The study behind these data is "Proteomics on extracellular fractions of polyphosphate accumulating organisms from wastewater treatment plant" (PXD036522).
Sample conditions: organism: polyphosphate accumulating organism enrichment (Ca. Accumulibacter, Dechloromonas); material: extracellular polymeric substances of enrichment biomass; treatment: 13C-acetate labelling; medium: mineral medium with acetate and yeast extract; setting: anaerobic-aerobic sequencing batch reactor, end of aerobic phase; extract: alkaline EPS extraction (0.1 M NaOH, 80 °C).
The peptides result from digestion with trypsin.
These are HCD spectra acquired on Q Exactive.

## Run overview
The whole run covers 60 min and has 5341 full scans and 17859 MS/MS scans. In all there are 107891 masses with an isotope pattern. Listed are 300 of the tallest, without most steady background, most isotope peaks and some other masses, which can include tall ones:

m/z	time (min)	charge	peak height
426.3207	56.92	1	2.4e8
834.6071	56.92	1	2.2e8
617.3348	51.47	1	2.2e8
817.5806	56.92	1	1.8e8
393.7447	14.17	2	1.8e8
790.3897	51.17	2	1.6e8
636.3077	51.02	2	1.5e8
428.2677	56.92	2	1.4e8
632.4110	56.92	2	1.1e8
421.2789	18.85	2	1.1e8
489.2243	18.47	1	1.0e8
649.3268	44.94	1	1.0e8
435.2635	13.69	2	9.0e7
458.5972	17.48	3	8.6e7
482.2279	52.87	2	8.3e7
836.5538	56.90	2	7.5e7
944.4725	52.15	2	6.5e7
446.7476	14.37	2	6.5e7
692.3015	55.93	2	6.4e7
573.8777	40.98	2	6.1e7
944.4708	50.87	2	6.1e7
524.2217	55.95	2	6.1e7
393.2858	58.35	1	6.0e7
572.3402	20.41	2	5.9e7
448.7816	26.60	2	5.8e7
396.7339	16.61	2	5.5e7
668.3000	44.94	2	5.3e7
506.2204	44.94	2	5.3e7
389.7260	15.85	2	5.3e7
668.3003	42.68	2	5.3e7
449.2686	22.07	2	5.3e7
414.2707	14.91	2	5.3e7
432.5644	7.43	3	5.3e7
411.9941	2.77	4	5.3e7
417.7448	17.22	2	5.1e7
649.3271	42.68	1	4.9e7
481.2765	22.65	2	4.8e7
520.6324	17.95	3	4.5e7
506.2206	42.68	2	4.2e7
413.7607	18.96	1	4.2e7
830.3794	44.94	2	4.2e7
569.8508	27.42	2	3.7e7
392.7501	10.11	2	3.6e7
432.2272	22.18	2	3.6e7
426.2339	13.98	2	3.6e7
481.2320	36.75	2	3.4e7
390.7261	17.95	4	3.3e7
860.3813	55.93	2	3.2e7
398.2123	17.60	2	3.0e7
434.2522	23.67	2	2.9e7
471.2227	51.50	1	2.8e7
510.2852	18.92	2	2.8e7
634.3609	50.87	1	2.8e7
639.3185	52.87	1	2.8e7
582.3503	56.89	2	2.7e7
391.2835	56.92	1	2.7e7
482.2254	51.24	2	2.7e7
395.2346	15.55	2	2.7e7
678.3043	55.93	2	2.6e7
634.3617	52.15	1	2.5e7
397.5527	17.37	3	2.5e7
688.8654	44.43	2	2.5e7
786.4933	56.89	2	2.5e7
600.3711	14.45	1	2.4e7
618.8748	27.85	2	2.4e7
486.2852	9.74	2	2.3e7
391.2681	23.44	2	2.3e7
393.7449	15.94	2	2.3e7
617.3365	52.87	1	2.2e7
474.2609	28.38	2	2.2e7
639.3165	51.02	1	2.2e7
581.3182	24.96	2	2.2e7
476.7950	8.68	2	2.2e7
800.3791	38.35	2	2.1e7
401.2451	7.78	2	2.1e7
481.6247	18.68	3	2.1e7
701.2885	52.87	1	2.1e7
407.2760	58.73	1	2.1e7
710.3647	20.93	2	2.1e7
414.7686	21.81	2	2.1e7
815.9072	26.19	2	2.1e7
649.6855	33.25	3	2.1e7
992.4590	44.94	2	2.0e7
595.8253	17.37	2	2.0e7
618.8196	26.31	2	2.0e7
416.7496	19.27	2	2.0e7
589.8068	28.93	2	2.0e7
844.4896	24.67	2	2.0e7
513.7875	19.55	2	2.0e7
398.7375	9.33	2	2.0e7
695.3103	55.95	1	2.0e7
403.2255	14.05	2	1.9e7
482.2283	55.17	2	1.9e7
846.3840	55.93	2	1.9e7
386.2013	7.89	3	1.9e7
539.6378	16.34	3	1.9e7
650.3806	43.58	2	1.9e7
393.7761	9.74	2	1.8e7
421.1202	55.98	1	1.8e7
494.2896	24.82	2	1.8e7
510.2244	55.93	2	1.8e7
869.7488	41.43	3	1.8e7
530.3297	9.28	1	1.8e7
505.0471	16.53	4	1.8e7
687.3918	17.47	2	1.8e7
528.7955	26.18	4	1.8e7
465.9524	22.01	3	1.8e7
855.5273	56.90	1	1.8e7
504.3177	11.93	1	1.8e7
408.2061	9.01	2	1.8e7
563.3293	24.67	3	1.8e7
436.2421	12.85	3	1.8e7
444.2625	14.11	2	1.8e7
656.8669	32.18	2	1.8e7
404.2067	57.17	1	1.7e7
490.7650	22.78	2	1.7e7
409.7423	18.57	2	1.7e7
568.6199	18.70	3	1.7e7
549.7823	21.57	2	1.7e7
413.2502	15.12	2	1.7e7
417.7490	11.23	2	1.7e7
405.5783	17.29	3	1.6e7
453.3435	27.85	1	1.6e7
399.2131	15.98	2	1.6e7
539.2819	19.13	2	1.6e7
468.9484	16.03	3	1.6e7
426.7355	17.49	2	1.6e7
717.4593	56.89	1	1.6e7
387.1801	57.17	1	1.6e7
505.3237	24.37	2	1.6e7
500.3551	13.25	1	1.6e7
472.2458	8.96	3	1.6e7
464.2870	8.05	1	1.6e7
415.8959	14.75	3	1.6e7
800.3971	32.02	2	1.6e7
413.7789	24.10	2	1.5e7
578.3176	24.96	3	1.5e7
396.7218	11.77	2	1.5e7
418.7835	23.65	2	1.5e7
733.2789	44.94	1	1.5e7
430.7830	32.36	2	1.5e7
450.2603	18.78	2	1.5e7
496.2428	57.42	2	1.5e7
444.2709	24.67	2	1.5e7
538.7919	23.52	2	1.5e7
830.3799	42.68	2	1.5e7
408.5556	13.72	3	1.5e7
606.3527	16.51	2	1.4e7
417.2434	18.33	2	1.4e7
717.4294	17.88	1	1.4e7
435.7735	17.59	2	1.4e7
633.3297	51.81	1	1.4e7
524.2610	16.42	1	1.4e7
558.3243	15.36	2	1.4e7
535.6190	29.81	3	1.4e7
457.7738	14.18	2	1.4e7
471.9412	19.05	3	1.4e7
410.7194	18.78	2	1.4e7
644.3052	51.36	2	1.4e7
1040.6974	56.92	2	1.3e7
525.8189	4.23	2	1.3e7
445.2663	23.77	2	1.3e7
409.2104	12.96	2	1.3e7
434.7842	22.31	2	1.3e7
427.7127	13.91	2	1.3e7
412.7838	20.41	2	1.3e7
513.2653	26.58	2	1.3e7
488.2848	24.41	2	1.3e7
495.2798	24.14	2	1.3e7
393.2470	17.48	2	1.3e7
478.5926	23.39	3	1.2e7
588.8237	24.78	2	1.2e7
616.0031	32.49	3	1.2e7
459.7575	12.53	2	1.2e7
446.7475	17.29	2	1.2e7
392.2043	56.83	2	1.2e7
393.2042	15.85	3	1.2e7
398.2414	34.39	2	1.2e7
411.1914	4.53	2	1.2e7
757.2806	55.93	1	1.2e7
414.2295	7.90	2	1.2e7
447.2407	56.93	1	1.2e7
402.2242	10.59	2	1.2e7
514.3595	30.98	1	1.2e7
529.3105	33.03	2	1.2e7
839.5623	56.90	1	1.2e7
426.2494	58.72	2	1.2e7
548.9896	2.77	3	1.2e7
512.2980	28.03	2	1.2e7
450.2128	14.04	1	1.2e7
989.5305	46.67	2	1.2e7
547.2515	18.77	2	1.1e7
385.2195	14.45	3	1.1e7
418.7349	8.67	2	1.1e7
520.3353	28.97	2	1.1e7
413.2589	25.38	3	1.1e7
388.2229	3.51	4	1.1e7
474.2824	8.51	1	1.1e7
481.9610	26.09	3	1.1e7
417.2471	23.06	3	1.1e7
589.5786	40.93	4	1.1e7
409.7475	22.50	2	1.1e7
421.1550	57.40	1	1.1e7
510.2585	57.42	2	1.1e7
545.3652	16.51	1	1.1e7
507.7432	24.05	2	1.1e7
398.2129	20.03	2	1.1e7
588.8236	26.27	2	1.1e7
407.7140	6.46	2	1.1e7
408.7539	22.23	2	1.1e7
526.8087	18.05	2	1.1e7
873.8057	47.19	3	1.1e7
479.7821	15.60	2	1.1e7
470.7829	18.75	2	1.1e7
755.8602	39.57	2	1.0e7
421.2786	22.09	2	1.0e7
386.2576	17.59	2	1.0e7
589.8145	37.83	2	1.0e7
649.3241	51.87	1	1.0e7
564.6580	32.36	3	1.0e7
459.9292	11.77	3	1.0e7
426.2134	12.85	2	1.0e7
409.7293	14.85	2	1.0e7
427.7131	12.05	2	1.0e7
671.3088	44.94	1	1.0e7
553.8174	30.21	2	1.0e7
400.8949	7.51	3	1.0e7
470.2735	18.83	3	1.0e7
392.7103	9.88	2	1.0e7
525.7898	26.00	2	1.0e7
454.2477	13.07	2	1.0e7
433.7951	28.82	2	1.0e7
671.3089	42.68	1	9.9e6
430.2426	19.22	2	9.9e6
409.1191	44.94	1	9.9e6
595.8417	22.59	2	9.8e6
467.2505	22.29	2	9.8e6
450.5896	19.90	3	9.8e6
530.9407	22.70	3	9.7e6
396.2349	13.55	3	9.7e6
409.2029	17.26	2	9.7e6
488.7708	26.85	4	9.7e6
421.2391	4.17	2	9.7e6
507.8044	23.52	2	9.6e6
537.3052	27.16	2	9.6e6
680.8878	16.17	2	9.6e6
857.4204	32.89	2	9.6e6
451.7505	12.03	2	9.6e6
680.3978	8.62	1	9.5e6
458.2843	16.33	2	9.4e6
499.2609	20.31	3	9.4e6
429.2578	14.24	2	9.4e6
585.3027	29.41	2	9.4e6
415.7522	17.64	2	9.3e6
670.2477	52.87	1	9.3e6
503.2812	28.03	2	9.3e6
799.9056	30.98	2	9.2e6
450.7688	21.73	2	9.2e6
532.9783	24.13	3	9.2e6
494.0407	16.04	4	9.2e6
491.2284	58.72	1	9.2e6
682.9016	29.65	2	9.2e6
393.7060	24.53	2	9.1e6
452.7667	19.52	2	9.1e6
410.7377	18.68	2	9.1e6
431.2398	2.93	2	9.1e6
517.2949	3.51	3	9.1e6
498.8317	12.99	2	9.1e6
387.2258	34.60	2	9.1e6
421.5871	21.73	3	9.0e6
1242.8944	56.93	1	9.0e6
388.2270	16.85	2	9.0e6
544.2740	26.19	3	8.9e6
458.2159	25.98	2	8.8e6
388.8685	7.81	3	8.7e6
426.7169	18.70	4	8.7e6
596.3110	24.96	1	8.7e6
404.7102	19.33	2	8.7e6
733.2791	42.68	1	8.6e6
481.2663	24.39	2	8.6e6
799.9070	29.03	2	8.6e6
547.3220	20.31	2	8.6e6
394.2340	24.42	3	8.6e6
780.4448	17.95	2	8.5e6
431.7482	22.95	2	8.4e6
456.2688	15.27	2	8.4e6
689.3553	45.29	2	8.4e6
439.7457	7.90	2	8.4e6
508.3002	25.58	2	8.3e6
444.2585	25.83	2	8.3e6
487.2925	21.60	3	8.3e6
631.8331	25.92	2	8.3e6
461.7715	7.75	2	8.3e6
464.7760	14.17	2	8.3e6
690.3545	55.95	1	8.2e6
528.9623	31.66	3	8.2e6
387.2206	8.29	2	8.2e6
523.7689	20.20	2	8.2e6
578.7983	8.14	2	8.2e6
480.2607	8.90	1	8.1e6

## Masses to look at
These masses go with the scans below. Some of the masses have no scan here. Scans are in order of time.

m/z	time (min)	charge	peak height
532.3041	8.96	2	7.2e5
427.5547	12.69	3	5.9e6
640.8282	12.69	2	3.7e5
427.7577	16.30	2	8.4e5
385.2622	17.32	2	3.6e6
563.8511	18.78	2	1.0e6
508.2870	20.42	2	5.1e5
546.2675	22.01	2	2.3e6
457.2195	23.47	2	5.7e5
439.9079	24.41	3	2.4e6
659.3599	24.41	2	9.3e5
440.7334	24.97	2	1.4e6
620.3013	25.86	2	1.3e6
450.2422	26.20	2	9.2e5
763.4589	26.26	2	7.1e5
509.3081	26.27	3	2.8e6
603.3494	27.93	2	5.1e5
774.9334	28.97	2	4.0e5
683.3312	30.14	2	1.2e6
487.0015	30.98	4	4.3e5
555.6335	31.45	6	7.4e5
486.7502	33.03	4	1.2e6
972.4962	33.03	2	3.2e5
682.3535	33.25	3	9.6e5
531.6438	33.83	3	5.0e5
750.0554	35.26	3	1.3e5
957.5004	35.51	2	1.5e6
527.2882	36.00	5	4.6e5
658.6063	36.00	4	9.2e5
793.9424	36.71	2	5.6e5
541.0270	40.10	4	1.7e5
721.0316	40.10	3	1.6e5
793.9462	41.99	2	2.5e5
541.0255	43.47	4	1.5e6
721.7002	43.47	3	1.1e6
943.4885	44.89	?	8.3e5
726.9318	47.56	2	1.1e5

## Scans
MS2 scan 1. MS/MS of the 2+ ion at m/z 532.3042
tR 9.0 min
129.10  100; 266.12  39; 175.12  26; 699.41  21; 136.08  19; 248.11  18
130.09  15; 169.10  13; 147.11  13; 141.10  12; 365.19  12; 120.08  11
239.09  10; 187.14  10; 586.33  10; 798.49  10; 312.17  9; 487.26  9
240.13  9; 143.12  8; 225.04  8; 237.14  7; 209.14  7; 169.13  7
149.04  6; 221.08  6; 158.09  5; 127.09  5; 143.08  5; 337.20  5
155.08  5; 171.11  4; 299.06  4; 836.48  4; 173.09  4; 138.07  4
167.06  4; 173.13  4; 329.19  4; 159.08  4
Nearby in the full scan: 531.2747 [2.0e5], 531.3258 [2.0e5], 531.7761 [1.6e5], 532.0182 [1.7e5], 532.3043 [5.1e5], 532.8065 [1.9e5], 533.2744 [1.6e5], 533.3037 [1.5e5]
Hits:
1. GAHVIVGTPGR | confident
Assignments:
y1-NH3+: 158.09
y1+: 175.12
b3-H2O+: 248.11
b3+: 266.12
y3-NH3+: 312.17
y3+: 329.19
a4+: 337.20
b4+: 365.19
y5+: 487.26
y6+: 586.33
y7+: 699.41
y8+: 798.49

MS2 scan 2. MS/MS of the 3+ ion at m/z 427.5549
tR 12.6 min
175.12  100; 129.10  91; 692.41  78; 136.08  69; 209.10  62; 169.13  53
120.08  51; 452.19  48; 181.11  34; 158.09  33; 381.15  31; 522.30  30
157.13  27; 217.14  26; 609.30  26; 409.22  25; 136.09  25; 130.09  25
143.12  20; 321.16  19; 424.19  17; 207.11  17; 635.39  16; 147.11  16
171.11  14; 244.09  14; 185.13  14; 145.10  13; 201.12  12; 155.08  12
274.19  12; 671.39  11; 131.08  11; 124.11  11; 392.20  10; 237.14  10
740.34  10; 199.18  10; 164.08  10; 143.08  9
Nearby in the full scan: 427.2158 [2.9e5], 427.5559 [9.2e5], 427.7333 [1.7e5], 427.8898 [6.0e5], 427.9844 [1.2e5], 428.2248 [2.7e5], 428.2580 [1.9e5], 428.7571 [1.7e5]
Hits:
1. HAGDAHGLIAYR | confident
Assignments:
imm. Y: 136.08
internal GL-CO: 143.12
internal IA-CO: 157.13
y1-NH3+: 158.09
internal GL: 171.11
y1+: 175.12
a2+: 181.11
internal IA: 185.13
b2+: 209.10
internal AGD: 244.09
y2-NH3+: 321.16
b4+: 381.15
y3-NH3+: 392.20
y3+: 409.22
a5+: 424.19
b5+: 452.19
y4+: 522.30
y5+: 635.39
y6+: 692.41

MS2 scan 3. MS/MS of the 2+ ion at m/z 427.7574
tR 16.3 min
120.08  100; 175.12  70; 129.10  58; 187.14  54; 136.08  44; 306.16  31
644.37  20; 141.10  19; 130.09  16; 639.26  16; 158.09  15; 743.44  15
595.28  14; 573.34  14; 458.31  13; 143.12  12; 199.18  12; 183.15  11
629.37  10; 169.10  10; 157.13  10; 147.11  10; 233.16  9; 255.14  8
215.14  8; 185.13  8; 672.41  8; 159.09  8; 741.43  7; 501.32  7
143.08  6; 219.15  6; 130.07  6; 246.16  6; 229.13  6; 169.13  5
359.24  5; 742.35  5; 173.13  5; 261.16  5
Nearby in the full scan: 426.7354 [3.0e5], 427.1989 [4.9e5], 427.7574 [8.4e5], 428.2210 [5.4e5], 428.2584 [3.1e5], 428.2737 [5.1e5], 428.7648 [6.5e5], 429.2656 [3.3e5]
Hits:
1. LPADVIAR | confident
Assignments:
y1-NH3+: 158.09
y1+: 175.12
a2+: 183.15
y2-NH3+: 229.13
y2+: 246.16
y3+: 359.24
y4+: 458.31
y5+: 573.34
y6+: 644.37
y7+: 741.43

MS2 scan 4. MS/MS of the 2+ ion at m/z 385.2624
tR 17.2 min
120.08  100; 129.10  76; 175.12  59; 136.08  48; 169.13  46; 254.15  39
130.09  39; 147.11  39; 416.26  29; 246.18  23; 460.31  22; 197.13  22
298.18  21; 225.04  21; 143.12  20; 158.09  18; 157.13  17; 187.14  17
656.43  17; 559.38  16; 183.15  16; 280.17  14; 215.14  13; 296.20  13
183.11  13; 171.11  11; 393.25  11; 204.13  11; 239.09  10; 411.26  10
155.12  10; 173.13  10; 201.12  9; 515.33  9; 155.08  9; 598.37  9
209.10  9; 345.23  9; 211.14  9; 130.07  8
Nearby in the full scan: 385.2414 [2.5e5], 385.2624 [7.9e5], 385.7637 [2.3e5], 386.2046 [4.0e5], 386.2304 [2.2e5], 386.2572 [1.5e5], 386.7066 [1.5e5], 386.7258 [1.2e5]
Hits:
1. LPVTIVK | confident
Assignments:
y1-H2O+: 129.10
y1-NH3+: 130.09
y1+: 147.11
a2+: 183.15
b2+: 211.14
y2+: 246.18
internal PVT-H2O: 280.17
internal PVT: 298.18
b4-H2O+: 393.25
b4+: 411.26
y4+: 460.31
y5+: 559.38
y6+: 656.43

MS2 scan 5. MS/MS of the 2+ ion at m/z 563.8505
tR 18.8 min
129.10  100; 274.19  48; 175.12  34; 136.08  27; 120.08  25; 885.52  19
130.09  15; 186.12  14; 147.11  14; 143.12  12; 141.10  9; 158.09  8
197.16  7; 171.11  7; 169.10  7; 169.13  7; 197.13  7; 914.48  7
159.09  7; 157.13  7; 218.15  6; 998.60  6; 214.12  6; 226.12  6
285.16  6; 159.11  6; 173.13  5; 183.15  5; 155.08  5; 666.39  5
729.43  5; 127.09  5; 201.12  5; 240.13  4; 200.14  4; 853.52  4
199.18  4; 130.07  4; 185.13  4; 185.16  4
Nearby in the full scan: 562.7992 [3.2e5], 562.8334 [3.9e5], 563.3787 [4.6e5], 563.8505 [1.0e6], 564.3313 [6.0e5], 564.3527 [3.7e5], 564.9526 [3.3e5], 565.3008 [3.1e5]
Hits:
1. KIGVQIVDVR | confident
Assignments:
y1-NH3+: 158.09
y1+: 175.12
y2+: 274.19
internal GVQ: 285.16
y6+: 729.43
b8+: 853.52
y8+: 885.52
y9+: 998.60

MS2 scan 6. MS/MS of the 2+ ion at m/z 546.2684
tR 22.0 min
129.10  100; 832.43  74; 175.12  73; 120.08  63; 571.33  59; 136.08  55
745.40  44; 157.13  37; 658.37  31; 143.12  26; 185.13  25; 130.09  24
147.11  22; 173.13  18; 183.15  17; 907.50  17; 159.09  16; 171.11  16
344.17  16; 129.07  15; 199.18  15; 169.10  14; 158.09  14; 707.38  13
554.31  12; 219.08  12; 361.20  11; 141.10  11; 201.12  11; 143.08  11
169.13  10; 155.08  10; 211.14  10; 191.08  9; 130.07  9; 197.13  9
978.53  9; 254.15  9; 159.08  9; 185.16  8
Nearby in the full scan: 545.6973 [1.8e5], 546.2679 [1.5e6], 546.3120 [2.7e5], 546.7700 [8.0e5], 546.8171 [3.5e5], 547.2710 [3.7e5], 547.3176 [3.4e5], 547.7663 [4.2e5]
Hits:
1. AGM(+15.99)ASSPLWR | confident
Assignments:
b2+: 129.07
y1-NH3+: 158.09
imm. W: 159.09
y1+: 175.12
y2-NH3+: 344.17
y2+: 361.20
y4-NH3+: 554.31
y4+: 571.33
y5+: 658.37
y6+: 745.40

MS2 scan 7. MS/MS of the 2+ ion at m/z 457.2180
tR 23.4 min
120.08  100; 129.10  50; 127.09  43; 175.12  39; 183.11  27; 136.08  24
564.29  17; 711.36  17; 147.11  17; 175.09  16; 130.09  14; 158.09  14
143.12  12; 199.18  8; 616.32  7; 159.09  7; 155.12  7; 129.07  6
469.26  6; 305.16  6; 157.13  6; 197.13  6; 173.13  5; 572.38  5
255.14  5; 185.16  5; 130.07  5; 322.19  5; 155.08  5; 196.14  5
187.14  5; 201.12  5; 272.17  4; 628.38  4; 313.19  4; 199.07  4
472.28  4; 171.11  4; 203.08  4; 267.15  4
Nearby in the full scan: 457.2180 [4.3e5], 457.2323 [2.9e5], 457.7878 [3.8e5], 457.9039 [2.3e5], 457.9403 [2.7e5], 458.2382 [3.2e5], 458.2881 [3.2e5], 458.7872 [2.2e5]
Hits:
1. AMFGANFR | probable
Assignments:
imm. F: 120.08
internal GA: 129.07
y1-NH3+: 158.09
a2+: 175.09
y1+: 175.12
b2+: 203.08
y2-NH3+: 305.16
y2+: 322.19
y5+: 564.29
y6+: 711.36

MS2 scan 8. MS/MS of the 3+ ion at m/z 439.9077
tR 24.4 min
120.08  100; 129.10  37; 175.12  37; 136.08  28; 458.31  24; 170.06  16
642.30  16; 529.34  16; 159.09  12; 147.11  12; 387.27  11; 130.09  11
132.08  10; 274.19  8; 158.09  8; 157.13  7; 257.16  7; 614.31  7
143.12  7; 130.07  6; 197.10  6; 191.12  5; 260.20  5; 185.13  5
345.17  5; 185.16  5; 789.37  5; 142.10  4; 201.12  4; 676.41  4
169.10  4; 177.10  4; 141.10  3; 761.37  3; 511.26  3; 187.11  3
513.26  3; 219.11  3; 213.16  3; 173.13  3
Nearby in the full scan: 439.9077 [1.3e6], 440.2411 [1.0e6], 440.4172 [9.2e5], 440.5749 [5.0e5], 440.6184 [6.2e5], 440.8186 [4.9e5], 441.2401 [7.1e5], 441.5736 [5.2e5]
Hits:
1. MGRPAEFAALVR | confident
Assignments:
imm. F: 120.08
internal PA-CO: 141.10
internal AL-CO: 157.13
y1-NH3+: 158.09
internal PA: 169.10
y1+: 175.12
internal AL: 185.13
internal LV-CO: 185.16
internal FA-CO: 191.12
internal LV: 213.16
internal FA: 219.11
y2-NH3+: 257.16
y2+: 274.19
b3+: 345.17
y3+: 387.27
y4+: 458.31
b5+: 513.26
y5+: 529.34
a6+: 614.31
b6+: 642.30
y6+: 676.41
a7+: 761.37
b7+: 789.37

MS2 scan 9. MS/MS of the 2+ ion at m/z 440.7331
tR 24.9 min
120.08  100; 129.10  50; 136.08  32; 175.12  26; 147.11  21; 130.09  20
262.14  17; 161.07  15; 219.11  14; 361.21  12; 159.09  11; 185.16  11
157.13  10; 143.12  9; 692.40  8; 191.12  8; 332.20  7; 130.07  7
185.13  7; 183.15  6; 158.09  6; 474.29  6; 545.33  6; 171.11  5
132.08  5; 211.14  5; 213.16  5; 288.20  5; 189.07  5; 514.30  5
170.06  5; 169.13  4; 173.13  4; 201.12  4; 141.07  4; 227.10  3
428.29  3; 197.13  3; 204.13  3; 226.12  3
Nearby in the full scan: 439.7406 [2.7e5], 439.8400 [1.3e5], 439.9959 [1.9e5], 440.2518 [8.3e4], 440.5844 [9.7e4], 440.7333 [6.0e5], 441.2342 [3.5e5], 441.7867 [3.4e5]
Hits:
1. GMFAIVDK | confident
Assignments:
imm. F: 120.08
y1-H2O+: 129.10
y1-NH3+: 130.09
y1+: 147.11
internal AI-CO: 157.13
a2+: 161.07
internal AI: 185.13
internal IV-CO: 185.16
b2+: 189.07
internal FA-CO: 191.12
internal IV: 213.16
internal FA: 219.11
y2+: 262.14
internal FAI: 332.20
y3+: 361.21
y4+: 474.29
y5+: 545.33
y6+: 692.40

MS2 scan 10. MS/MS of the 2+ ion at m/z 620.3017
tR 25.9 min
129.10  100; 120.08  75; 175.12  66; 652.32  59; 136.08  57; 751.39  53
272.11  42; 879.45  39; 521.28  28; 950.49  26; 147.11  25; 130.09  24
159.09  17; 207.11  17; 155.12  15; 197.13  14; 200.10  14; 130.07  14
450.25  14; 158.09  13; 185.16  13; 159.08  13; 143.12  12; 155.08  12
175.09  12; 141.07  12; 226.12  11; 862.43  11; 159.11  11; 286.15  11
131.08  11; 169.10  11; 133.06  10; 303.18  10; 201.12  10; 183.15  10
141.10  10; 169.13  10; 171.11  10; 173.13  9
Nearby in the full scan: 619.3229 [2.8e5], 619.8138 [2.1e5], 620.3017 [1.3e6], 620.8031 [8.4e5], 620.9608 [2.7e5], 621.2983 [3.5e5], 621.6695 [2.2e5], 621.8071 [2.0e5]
Hits:
1. GTMAQVMAFQR | confident
Assignments:
imm. F: 120.08
a2+: 131.08
b2-H2O+: 141.07
y1-NH3+: 158.09
b2+: 159.08
y1+: 175.12
internal AQ: 200.10
b3-H2O+: 272.11
y2-NH3+: 286.15
y2+: 303.18
y3+: 450.25
y4+: 521.28
y5+: 652.32
y6+: 751.39
y7-NH3+: 862.43
y7+: 879.45
y8+: 950.49

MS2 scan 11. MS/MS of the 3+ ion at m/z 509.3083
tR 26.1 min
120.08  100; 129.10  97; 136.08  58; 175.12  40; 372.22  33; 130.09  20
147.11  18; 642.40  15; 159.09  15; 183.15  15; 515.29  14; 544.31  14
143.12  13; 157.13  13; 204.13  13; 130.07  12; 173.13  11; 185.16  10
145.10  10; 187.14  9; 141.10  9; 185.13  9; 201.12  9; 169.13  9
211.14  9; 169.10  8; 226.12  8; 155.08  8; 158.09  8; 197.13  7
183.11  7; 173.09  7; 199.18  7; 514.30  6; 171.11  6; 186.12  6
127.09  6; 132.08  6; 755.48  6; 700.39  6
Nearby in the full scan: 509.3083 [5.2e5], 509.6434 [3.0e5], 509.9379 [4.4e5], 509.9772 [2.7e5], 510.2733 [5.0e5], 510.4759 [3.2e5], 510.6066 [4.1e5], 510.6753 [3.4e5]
Hits:
1. KPIVGFIAGVTAPAGK | probable
Assignments:
imm. F: 120.08
y1-H2O+: 129.10
y1-NH3+: 130.09
y1+: 147.11
y2-H2O+: 186.12
y2+: 204.13
b4-NH3++: 211.14
internal PAG: 226.12
y4+: 372.22
internal PIVGF: 514.30
y6+: 544.31
b6+: 642.40
y8+: 700.39
b7+: 755.48

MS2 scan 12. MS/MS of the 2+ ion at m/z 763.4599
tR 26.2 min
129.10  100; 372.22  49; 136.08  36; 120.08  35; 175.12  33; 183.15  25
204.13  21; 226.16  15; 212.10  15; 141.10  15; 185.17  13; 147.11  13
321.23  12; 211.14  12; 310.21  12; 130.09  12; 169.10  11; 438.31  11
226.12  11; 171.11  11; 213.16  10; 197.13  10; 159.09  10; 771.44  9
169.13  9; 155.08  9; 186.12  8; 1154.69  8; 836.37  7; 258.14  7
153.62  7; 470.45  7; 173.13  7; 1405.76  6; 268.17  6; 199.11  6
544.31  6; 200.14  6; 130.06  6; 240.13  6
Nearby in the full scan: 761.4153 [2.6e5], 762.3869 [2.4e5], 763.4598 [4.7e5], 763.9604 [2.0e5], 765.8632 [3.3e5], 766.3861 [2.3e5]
Same neutral mass as scan 11, at another charge and at about the same time. The peaks in common include scan 11's y1+, y2+, y4+ and y6+.
Hits:
1. KPIVGFIAGVTAPAGK | probable
Assignments:
imm. F: 120.08
y1-H2O+: 129.10
y1-NH3+: 130.09
y1+: 147.11
y2-H2O+: 186.12
y2+: 204.13
internal PAG: 226.12
b2+: 226.16
internal APA: 240.13
y3-NH3+: 258.14
internal PIV: 310.21
b3-H2O+: 321.23
y4+: 372.22
b4+: 438.31
y6+: 544.31
y9+: 771.44
b12+: 1154.69

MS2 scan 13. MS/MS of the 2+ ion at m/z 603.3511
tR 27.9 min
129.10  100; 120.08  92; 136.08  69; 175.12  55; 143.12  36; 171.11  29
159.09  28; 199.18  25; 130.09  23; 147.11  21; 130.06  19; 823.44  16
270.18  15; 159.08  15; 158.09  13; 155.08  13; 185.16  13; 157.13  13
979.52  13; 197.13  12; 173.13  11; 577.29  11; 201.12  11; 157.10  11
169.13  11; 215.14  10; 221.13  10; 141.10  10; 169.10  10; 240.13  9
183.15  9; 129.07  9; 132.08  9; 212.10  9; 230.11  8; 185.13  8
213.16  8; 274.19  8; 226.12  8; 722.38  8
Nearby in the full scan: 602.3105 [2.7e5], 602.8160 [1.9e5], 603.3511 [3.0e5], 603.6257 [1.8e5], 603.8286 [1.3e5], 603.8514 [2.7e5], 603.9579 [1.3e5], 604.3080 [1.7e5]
Hits:
1. GLVIFVGGTGTGK | probable
Assignments:
imm. F: 120.08
y1-H2O+: 129.10
y1-NH3+: 130.09
a2+: 143.12
y1+: 147.11
b2+: 171.11
b3+: 270.18
y7+: 577.29
y9+: 823.44

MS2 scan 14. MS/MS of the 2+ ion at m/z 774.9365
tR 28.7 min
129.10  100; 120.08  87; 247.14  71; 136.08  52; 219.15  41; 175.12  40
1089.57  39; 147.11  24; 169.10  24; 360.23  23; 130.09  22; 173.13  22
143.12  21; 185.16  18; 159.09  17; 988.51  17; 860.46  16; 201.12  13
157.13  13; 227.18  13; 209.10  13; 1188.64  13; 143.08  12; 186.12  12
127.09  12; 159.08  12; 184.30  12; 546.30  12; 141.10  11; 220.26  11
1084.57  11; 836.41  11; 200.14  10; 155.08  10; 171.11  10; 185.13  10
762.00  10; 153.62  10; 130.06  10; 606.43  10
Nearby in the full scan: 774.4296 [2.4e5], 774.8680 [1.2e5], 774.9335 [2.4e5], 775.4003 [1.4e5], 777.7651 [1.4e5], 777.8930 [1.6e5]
Hits:
1. VFLVTGAGSGLGAATAR as its M+1 isotope | probable
Assignments:
imm. F: 120.08
internal AA: 143.08
internal GL-CO: 143.12
internal TG: 159.08
internal GL: 171.11
internal VT-CO: 173.13
y1+: 175.12
internal VT: 201.12
a2+: 219.15
b2+: 247.14
b3+: 360.23
y6+: 546.30
y10+: 860.46
y12+: 988.51
y13+: 1089.57
y14+: 1188.64

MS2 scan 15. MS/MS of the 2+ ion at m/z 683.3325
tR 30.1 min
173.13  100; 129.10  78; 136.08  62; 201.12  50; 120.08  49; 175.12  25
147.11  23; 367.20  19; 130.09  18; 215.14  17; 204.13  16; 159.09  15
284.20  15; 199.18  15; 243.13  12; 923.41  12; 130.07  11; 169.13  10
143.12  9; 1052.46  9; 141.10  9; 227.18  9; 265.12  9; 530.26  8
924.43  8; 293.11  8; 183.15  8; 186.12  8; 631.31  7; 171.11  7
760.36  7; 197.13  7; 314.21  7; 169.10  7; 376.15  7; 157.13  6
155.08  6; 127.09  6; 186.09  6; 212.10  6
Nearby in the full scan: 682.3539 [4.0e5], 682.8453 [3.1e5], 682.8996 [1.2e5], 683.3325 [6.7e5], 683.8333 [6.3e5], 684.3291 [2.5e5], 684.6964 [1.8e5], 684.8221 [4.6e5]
Hits:
1. SLLEYETYYGK | confident
Assignments:
y1-H2O+: 129.10
y1-NH3+: 130.09
imm. Y: 136.08
y1+: 147.11
a2+: 173.13
y2-H2O+: 186.12
internal LL-CO: 199.18
b2+: 201.12
y2+: 204.13
internal LE-CO: 215.14
internal LL: 227.18
internal LE: 243.13
internal TY: 265.12
internal EY: 293.11
b3+: 314.21
y3+: 367.20
y4+: 530.26
y5+: 631.31
y6+: 760.36
y7+: 923.41
y8+: 1052.46

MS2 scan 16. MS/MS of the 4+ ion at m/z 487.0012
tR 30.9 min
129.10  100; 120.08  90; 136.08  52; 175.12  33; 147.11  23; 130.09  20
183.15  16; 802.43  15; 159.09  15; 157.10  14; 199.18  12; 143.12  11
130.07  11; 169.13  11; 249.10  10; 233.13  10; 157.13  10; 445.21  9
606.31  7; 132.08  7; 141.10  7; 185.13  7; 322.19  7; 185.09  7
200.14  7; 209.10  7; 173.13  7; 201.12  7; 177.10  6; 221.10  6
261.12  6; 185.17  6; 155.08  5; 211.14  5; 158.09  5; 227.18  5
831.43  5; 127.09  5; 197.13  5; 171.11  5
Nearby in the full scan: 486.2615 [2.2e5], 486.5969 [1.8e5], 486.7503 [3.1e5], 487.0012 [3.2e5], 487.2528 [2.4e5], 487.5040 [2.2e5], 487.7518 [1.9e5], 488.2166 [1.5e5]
Hits:
1. GVQHSTGGYLLHAIMTMK as its M+1 isotope | possible
Assignments:
a2+: 129.10
y1-NH3+: 130.09
imm. Y: 136.08
y1+: 147.11
b2+: 157.10
y2-NH3+: 261.12
internal LHA: 322.19
y5-NH3+: 606.31
y7+: 831.43

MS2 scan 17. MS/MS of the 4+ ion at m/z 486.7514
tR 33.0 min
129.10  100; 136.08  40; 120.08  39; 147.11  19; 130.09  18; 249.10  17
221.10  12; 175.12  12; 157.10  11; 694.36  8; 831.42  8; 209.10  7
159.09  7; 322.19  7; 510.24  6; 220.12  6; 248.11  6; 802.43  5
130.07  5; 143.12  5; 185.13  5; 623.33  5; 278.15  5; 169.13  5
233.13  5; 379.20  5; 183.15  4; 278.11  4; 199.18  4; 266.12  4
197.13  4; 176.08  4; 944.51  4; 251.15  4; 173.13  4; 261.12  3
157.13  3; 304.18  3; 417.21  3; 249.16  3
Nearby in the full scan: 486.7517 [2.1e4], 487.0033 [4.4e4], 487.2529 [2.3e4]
Hits:
1. GVQHSTGGYLLHAIMTMK | confident
Assignments:
a2+: 129.10
y1-NH3+: 130.09
imm. Y: 136.08
y1+: 147.11
b2+: 157.10
internal AI-CO: 157.13
internal AI: 185.13
internal HA: 209.10
internal LH: 251.15
y2-NH3+: 261.12
internal QH: 266.12
internal GGY: 278.11
y2+: 278.15
internal LHA: 322.19
y3+: 379.20
internal AIMT: 417.21
y4+: 510.24
y5+: 623.33
y6+: 694.36
y7+: 831.42
y8+: 944.51

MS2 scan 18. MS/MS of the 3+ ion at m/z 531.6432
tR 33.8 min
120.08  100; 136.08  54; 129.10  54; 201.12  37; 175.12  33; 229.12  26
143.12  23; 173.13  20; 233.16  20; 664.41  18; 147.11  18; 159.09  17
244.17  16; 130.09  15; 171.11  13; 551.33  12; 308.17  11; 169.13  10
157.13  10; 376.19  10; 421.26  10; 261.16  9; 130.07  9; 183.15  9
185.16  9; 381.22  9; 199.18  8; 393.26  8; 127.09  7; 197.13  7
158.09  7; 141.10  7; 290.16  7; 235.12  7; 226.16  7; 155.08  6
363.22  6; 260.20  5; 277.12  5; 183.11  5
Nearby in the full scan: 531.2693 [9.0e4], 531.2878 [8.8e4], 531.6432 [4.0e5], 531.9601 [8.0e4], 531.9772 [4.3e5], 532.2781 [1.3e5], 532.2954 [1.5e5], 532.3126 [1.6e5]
Hits:
1. VEFIINNVIGIHPK | confident
Assignments:
imm. F: 120.08
y1-H2O+: 129.10
y1-NH3+: 130.09
y1+: 147.11
a2+: 201.12
y2-H2O+: 226.16
b2+: 229.12
y2+: 244.17
internal GIH: 308.17
y3-H2O+: 363.22
b3+: 376.19
y3+: 381.22
internal IGIH: 421.26
y5+: 551.33
y6+: 664.41

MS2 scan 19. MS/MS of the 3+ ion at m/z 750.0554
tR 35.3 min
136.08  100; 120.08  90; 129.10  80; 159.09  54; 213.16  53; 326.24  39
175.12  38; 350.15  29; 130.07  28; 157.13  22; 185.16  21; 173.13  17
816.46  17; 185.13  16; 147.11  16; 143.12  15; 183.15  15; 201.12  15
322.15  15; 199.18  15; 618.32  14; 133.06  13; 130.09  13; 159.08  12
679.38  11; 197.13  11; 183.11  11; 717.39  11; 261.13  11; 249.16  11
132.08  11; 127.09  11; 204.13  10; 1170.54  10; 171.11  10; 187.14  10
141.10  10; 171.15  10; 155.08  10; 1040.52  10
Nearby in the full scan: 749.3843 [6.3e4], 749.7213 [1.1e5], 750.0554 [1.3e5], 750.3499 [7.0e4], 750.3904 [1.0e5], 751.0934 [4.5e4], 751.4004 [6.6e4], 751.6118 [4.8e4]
Hits:
1. GPGMERADLLTAN(+0.98)GAIFTVQGK as its M+1 isotope | possible
2. GPGMERADLLTANGAIFTVQGK as its M+2 isotope | unlikely
Assignments under the best match:
imm. F: 120.08
a2+: 127.09
y1-H2O+: 129.10
y1-NH3+: 130.09
y1+: 147.11
b2+: 155.08
y2+: 204.13
y6+: 679.38
b10+: 1040.52

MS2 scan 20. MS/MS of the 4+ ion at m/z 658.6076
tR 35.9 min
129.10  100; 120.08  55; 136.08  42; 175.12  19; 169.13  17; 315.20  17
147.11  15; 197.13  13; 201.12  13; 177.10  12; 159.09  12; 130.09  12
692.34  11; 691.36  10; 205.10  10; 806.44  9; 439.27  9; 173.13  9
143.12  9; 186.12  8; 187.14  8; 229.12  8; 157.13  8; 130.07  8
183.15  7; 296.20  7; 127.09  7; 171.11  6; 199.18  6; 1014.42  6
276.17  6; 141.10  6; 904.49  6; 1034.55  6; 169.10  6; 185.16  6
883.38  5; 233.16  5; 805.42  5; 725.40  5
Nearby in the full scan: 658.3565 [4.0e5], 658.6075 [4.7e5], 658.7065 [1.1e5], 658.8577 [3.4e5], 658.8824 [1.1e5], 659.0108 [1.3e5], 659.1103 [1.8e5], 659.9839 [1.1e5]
Hits:
1. GGKPVPYKDLLDEAIDLSEFKPAK as its M+1 isotope | possible
Assignments:
imm. F: 120.08
y1-H2O+: 129.10
y1-NH3+: 130.09
imm. Y: 136.08
y1+: 147.11
y2-NH3+: 201.12
y3+: 315.20
b5+: 439.27
y7+: 806.44
b17-NH3++: 904.49
y9+: 1034.55

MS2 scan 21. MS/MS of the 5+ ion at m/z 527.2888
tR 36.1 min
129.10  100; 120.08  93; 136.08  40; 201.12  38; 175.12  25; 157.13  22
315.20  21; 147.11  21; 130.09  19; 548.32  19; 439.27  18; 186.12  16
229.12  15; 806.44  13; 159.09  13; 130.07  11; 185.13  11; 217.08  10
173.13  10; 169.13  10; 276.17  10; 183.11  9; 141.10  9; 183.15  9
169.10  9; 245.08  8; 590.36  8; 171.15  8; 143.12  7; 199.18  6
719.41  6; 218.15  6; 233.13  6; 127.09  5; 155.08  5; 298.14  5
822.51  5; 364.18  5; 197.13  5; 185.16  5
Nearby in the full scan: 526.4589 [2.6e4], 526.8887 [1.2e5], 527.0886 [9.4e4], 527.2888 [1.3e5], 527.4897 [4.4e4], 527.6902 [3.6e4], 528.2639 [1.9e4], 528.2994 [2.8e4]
Hits:
1. GGKPVPYKDLLDEAIDLSEFKPAK as its M+2 isotope | probable
Assignments:
imm. F: 120.08
y1-H2O+: 129.10
y1-NH3+: 130.09
imm. Y: 136.08
internal PA-CO: 141.10
y1+: 147.11
internal AI-CO: 157.13
internal PA: 169.10
internal PV-CO: 169.13
internal AI: 185.13
internal GK: 186.12
internal PV: 197.13
y2-NH3+: 201.12
internal SE: 217.08
y2+: 218.15
internal DL: 229.12
internal DE: 245.08
internal FK: 276.17
y3+: 315.20
b5+: 439.27
y5+: 590.36
y6+: 719.41
y7+: 806.44

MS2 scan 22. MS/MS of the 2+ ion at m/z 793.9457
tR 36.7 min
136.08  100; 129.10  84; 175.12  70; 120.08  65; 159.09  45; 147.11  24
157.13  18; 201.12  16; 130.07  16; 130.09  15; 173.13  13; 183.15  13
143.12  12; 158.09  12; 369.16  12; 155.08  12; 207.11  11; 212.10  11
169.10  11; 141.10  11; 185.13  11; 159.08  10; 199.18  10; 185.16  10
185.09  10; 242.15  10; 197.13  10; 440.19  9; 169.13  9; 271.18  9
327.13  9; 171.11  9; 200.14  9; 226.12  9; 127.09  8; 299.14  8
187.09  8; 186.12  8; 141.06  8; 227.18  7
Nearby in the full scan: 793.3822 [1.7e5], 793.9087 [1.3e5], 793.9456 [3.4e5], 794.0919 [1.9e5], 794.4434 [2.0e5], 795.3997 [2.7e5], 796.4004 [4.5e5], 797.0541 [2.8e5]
Hits:
1. (-17.03)-QAWAYRQVSLLLR | probable
Assignments:
imm. Y: 136.08
a2+: 155.08
y1-NH3+: 158.09
imm. W: 159.09
y1+: 175.12
y2-NH3+: 271.18
b3+: 369.16
b4+: 440.19

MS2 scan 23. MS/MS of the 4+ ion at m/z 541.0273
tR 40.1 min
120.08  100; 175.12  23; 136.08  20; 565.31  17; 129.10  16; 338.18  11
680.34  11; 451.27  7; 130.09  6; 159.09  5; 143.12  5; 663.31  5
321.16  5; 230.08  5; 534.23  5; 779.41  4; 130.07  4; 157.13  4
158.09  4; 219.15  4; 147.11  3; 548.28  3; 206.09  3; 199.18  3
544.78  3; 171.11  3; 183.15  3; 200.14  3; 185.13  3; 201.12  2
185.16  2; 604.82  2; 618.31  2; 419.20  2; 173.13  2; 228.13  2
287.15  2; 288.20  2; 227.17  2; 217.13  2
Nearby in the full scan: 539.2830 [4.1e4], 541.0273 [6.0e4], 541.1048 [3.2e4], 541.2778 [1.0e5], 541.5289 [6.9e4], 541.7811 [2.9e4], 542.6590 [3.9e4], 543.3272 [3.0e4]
Hits:
1. FRDDGRDILFFVDNIYR | confident
Assignments:
imm. F: 120.08
imm. Y: 136.08
y1-NH3+: 158.09
y1+: 175.12
internal IL-CO: 199.18
internal NI-CO: 200.14
internal IL: 227.17
internal NI: 228.13
internal DN: 230.08
b2-NH3+: 287.15
y2-NH3+: 321.16
y2+: 338.18
b3+: 419.20
y3+: 451.27
b4+: 534.23
b9++: 544.78
y4-NH3+: 548.28
y4+: 565.31
b10++: 618.31
y5-NH3+: 663.31
y5+: 680.34
y6+: 779.41

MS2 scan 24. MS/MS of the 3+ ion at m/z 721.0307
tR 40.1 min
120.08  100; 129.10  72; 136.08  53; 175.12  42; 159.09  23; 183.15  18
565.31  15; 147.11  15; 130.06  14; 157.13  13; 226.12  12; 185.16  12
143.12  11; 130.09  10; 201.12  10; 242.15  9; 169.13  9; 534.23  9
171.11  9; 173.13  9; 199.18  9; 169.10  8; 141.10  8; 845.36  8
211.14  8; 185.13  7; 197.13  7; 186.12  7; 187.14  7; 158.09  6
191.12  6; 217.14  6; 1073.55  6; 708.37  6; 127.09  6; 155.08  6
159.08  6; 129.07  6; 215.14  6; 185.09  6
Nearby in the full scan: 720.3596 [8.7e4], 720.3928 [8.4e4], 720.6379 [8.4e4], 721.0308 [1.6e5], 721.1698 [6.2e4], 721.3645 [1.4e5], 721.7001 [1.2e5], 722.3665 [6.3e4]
Same neutral mass as scan 23, at another charge and at about the same time. Recurring here: that scan's b4+, y1+ and y4+.
Hits:
1. FRDDGRDILFFVDNIYR | probable
Assignments:
imm. F: 120.08
imm. Y: 136.08
y1-NH3+: 158.09
y1+: 175.12
b4+: 534.23
y4+: 565.31
b7-NH3+: 845.36
y8+: 1073.55

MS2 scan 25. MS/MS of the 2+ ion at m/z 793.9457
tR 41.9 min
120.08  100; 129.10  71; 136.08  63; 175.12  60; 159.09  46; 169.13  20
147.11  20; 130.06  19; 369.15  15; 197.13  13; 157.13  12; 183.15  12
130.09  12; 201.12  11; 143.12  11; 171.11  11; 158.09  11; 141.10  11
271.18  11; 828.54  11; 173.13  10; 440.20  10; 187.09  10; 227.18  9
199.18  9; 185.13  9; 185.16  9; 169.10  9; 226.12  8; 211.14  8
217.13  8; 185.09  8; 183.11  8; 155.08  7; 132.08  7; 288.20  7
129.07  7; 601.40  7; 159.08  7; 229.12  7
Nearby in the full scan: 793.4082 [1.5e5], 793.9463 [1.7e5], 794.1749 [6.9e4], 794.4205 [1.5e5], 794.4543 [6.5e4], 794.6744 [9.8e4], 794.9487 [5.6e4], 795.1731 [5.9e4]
Same precursor as scan 22, but 5 min later. The peaks in common include scan 22's b3+, b4+ and y1+.
Hits:
1. (-17.03)-QAWAYRQVSLLLR | confident
Assignments:
imm. Y: 136.08
a2+: 155.08
y1-NH3+: 158.09
imm. W: 159.09
y1+: 175.12
y2-NH3+: 271.18
y2+: 288.20
b3+: 369.15
b4+: 440.20
y5+: 601.40
y7+: 828.54

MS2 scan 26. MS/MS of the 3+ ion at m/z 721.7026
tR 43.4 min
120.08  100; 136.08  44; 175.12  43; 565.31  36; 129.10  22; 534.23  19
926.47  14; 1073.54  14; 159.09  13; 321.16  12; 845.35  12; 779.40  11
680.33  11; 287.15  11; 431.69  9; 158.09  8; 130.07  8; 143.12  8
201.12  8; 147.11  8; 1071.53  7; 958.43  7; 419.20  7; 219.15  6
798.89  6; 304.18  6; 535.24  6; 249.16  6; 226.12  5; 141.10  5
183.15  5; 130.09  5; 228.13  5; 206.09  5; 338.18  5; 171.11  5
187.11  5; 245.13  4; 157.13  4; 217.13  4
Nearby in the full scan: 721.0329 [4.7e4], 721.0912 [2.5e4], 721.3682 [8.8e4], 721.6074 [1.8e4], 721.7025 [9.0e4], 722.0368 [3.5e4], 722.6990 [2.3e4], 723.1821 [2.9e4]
Hits:
1. FRDDGRDILFFVDNIYR as its M+2 isotope | confident
Assignments:
imm. F: 120.08
imm. Y: 136.08
y1-NH3+: 158.09
y1+: 175.12
internal NI: 228.13
b2-NH3+: 287.15
b2+: 304.18
y2-NH3+: 321.16
y2+: 338.18
b3+: 419.20
b7++: 431.69
b4+: 534.23
y4+: 565.31
y5+: 680.33
y6+: 779.40
b13++: 798.89
b7-NH3+: 845.35
y7+: 926.47
b8-NH3+: 958.43
b9-NH3+: 1071.53
y8+: 1073.54

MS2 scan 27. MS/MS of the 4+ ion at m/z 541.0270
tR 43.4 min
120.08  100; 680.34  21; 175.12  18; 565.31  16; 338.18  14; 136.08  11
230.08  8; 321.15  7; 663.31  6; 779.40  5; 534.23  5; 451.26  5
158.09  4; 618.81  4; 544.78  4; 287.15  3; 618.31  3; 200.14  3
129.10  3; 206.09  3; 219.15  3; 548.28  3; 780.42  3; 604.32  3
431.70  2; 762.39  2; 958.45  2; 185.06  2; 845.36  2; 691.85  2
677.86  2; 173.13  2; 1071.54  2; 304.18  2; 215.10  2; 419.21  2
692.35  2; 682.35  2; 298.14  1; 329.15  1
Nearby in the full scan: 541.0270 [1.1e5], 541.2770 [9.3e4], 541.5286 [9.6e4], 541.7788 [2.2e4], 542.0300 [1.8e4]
Same precursor as scan 23, but 3 min later. Shared peaks include that scan's b9++, b10++, y1+, y2+, y3+, y4+, y5+ and y6+.
Hits:
1. FRDDGRDILFFVDNIYR | confident
Assignments:
imm. F: 120.08
imm. Y: 136.08
y1-NH3+: 158.09
y1+: 175.12
internal VD: 215.10
internal DN: 230.08
b2-NH3+: 287.15
b2+: 304.18
y2-NH3+: 321.15
y2+: 338.18
b3+: 419.21
b7++: 431.70
y3+: 451.26
b4+: 534.23
b9++: 544.78
y4-NH3+: 548.28
y4+: 565.31
b10++: 618.31
b10++ iso1: 618.81
y5-NH3+: 663.31
y5+: 680.34
b11++: 691.85
y6-NH3+: 762.39
y6+: 779.40
b7-NH3+: 845.36
b8-NH3+: 958.45
b9-NH3+: 1071.54

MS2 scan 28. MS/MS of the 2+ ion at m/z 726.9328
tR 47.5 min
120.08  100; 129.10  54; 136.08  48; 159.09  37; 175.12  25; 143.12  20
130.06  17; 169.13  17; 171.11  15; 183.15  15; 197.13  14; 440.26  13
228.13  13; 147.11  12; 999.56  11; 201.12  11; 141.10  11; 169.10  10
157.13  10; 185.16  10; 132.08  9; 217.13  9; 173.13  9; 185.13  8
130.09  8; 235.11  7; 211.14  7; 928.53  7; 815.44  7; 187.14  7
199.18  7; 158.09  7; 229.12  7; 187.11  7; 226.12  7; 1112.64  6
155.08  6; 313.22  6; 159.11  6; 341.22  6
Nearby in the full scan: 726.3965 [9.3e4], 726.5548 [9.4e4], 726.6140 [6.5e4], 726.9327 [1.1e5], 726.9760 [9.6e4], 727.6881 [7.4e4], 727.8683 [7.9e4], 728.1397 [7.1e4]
Hits:
1. GLGLLALDLFPPAR | confident
Assignments:
imm. F: 120.08
a2+: 143.12
y1-NH3+: 158.09
b2+: 171.11
y1+: 175.12
b3+: 228.13
a4+: 313.22
b4+: 341.22
y4+: 440.26
y7+: 815.44
y8+: 928.53
y9+: 999.56
y10+: 1112.64

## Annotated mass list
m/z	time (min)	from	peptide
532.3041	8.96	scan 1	GAHVIVGTPGR
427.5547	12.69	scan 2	HAGDAHGLIAYR
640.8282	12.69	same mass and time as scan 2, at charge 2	HAGDAHGLIAYR
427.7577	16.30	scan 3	LPADVIAR
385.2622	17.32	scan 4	LPVTIVK
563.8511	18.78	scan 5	KIGVQIVDVR
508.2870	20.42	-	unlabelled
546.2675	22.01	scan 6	AGM(+15.99)ASSPLWR
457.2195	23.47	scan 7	AMFGANFR
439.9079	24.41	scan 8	MGRPAEFAALVR
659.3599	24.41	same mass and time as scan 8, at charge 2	MGRPAEFAALVR
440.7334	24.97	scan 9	GMFAIVDK
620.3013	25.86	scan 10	GTMAQVMAFQR
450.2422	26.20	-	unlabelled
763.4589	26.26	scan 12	KPIVGFIAGVTAPAGK
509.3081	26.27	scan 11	KPIVGFIAGVTAPAGK
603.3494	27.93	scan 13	GLVIFVGGTGTGK
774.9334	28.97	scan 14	VFLVTGAGSGLGAATAR as its M+1 isotope
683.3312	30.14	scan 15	SLLEYETYYGK
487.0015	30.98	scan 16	GVQHSTGGYLLHAIMTMK as its M+1 isotope (uncertain)
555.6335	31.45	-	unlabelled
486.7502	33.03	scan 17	GVQHSTGGYLLHAIMTMK
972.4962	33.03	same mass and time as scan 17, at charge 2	GVQHSTGGYLLHAIMTMK
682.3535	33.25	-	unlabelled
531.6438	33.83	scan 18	VEFIINNVIGIHPK
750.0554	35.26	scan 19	GPGMERADLLTAN(+0.98)GAIFTVQGK as its M+1 isotope (uncertain)
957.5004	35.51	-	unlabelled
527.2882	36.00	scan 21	GGKPVPYKDLLDEAIDLSEFKPAK as its M+2 isotope
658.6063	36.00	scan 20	GGKPVPYKDLLDEAIDLSEFKPAK as its M+1 isotope (uncertain)
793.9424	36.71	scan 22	(-17.03)-QAWAYRQVSLLLR
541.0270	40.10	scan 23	FRDDGRDILFFVDNIYR
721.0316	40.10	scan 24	FRDDGRDILFFVDNIYR
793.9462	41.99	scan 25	(-17.03)-QAWAYRQVSLLLR
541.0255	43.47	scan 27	FRDDGRDILFFVDNIYR
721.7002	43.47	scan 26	FRDDGRDILFFVDNIYR as its M+2 isotope
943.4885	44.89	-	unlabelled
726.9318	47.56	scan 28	GLGLLALDLFPPAR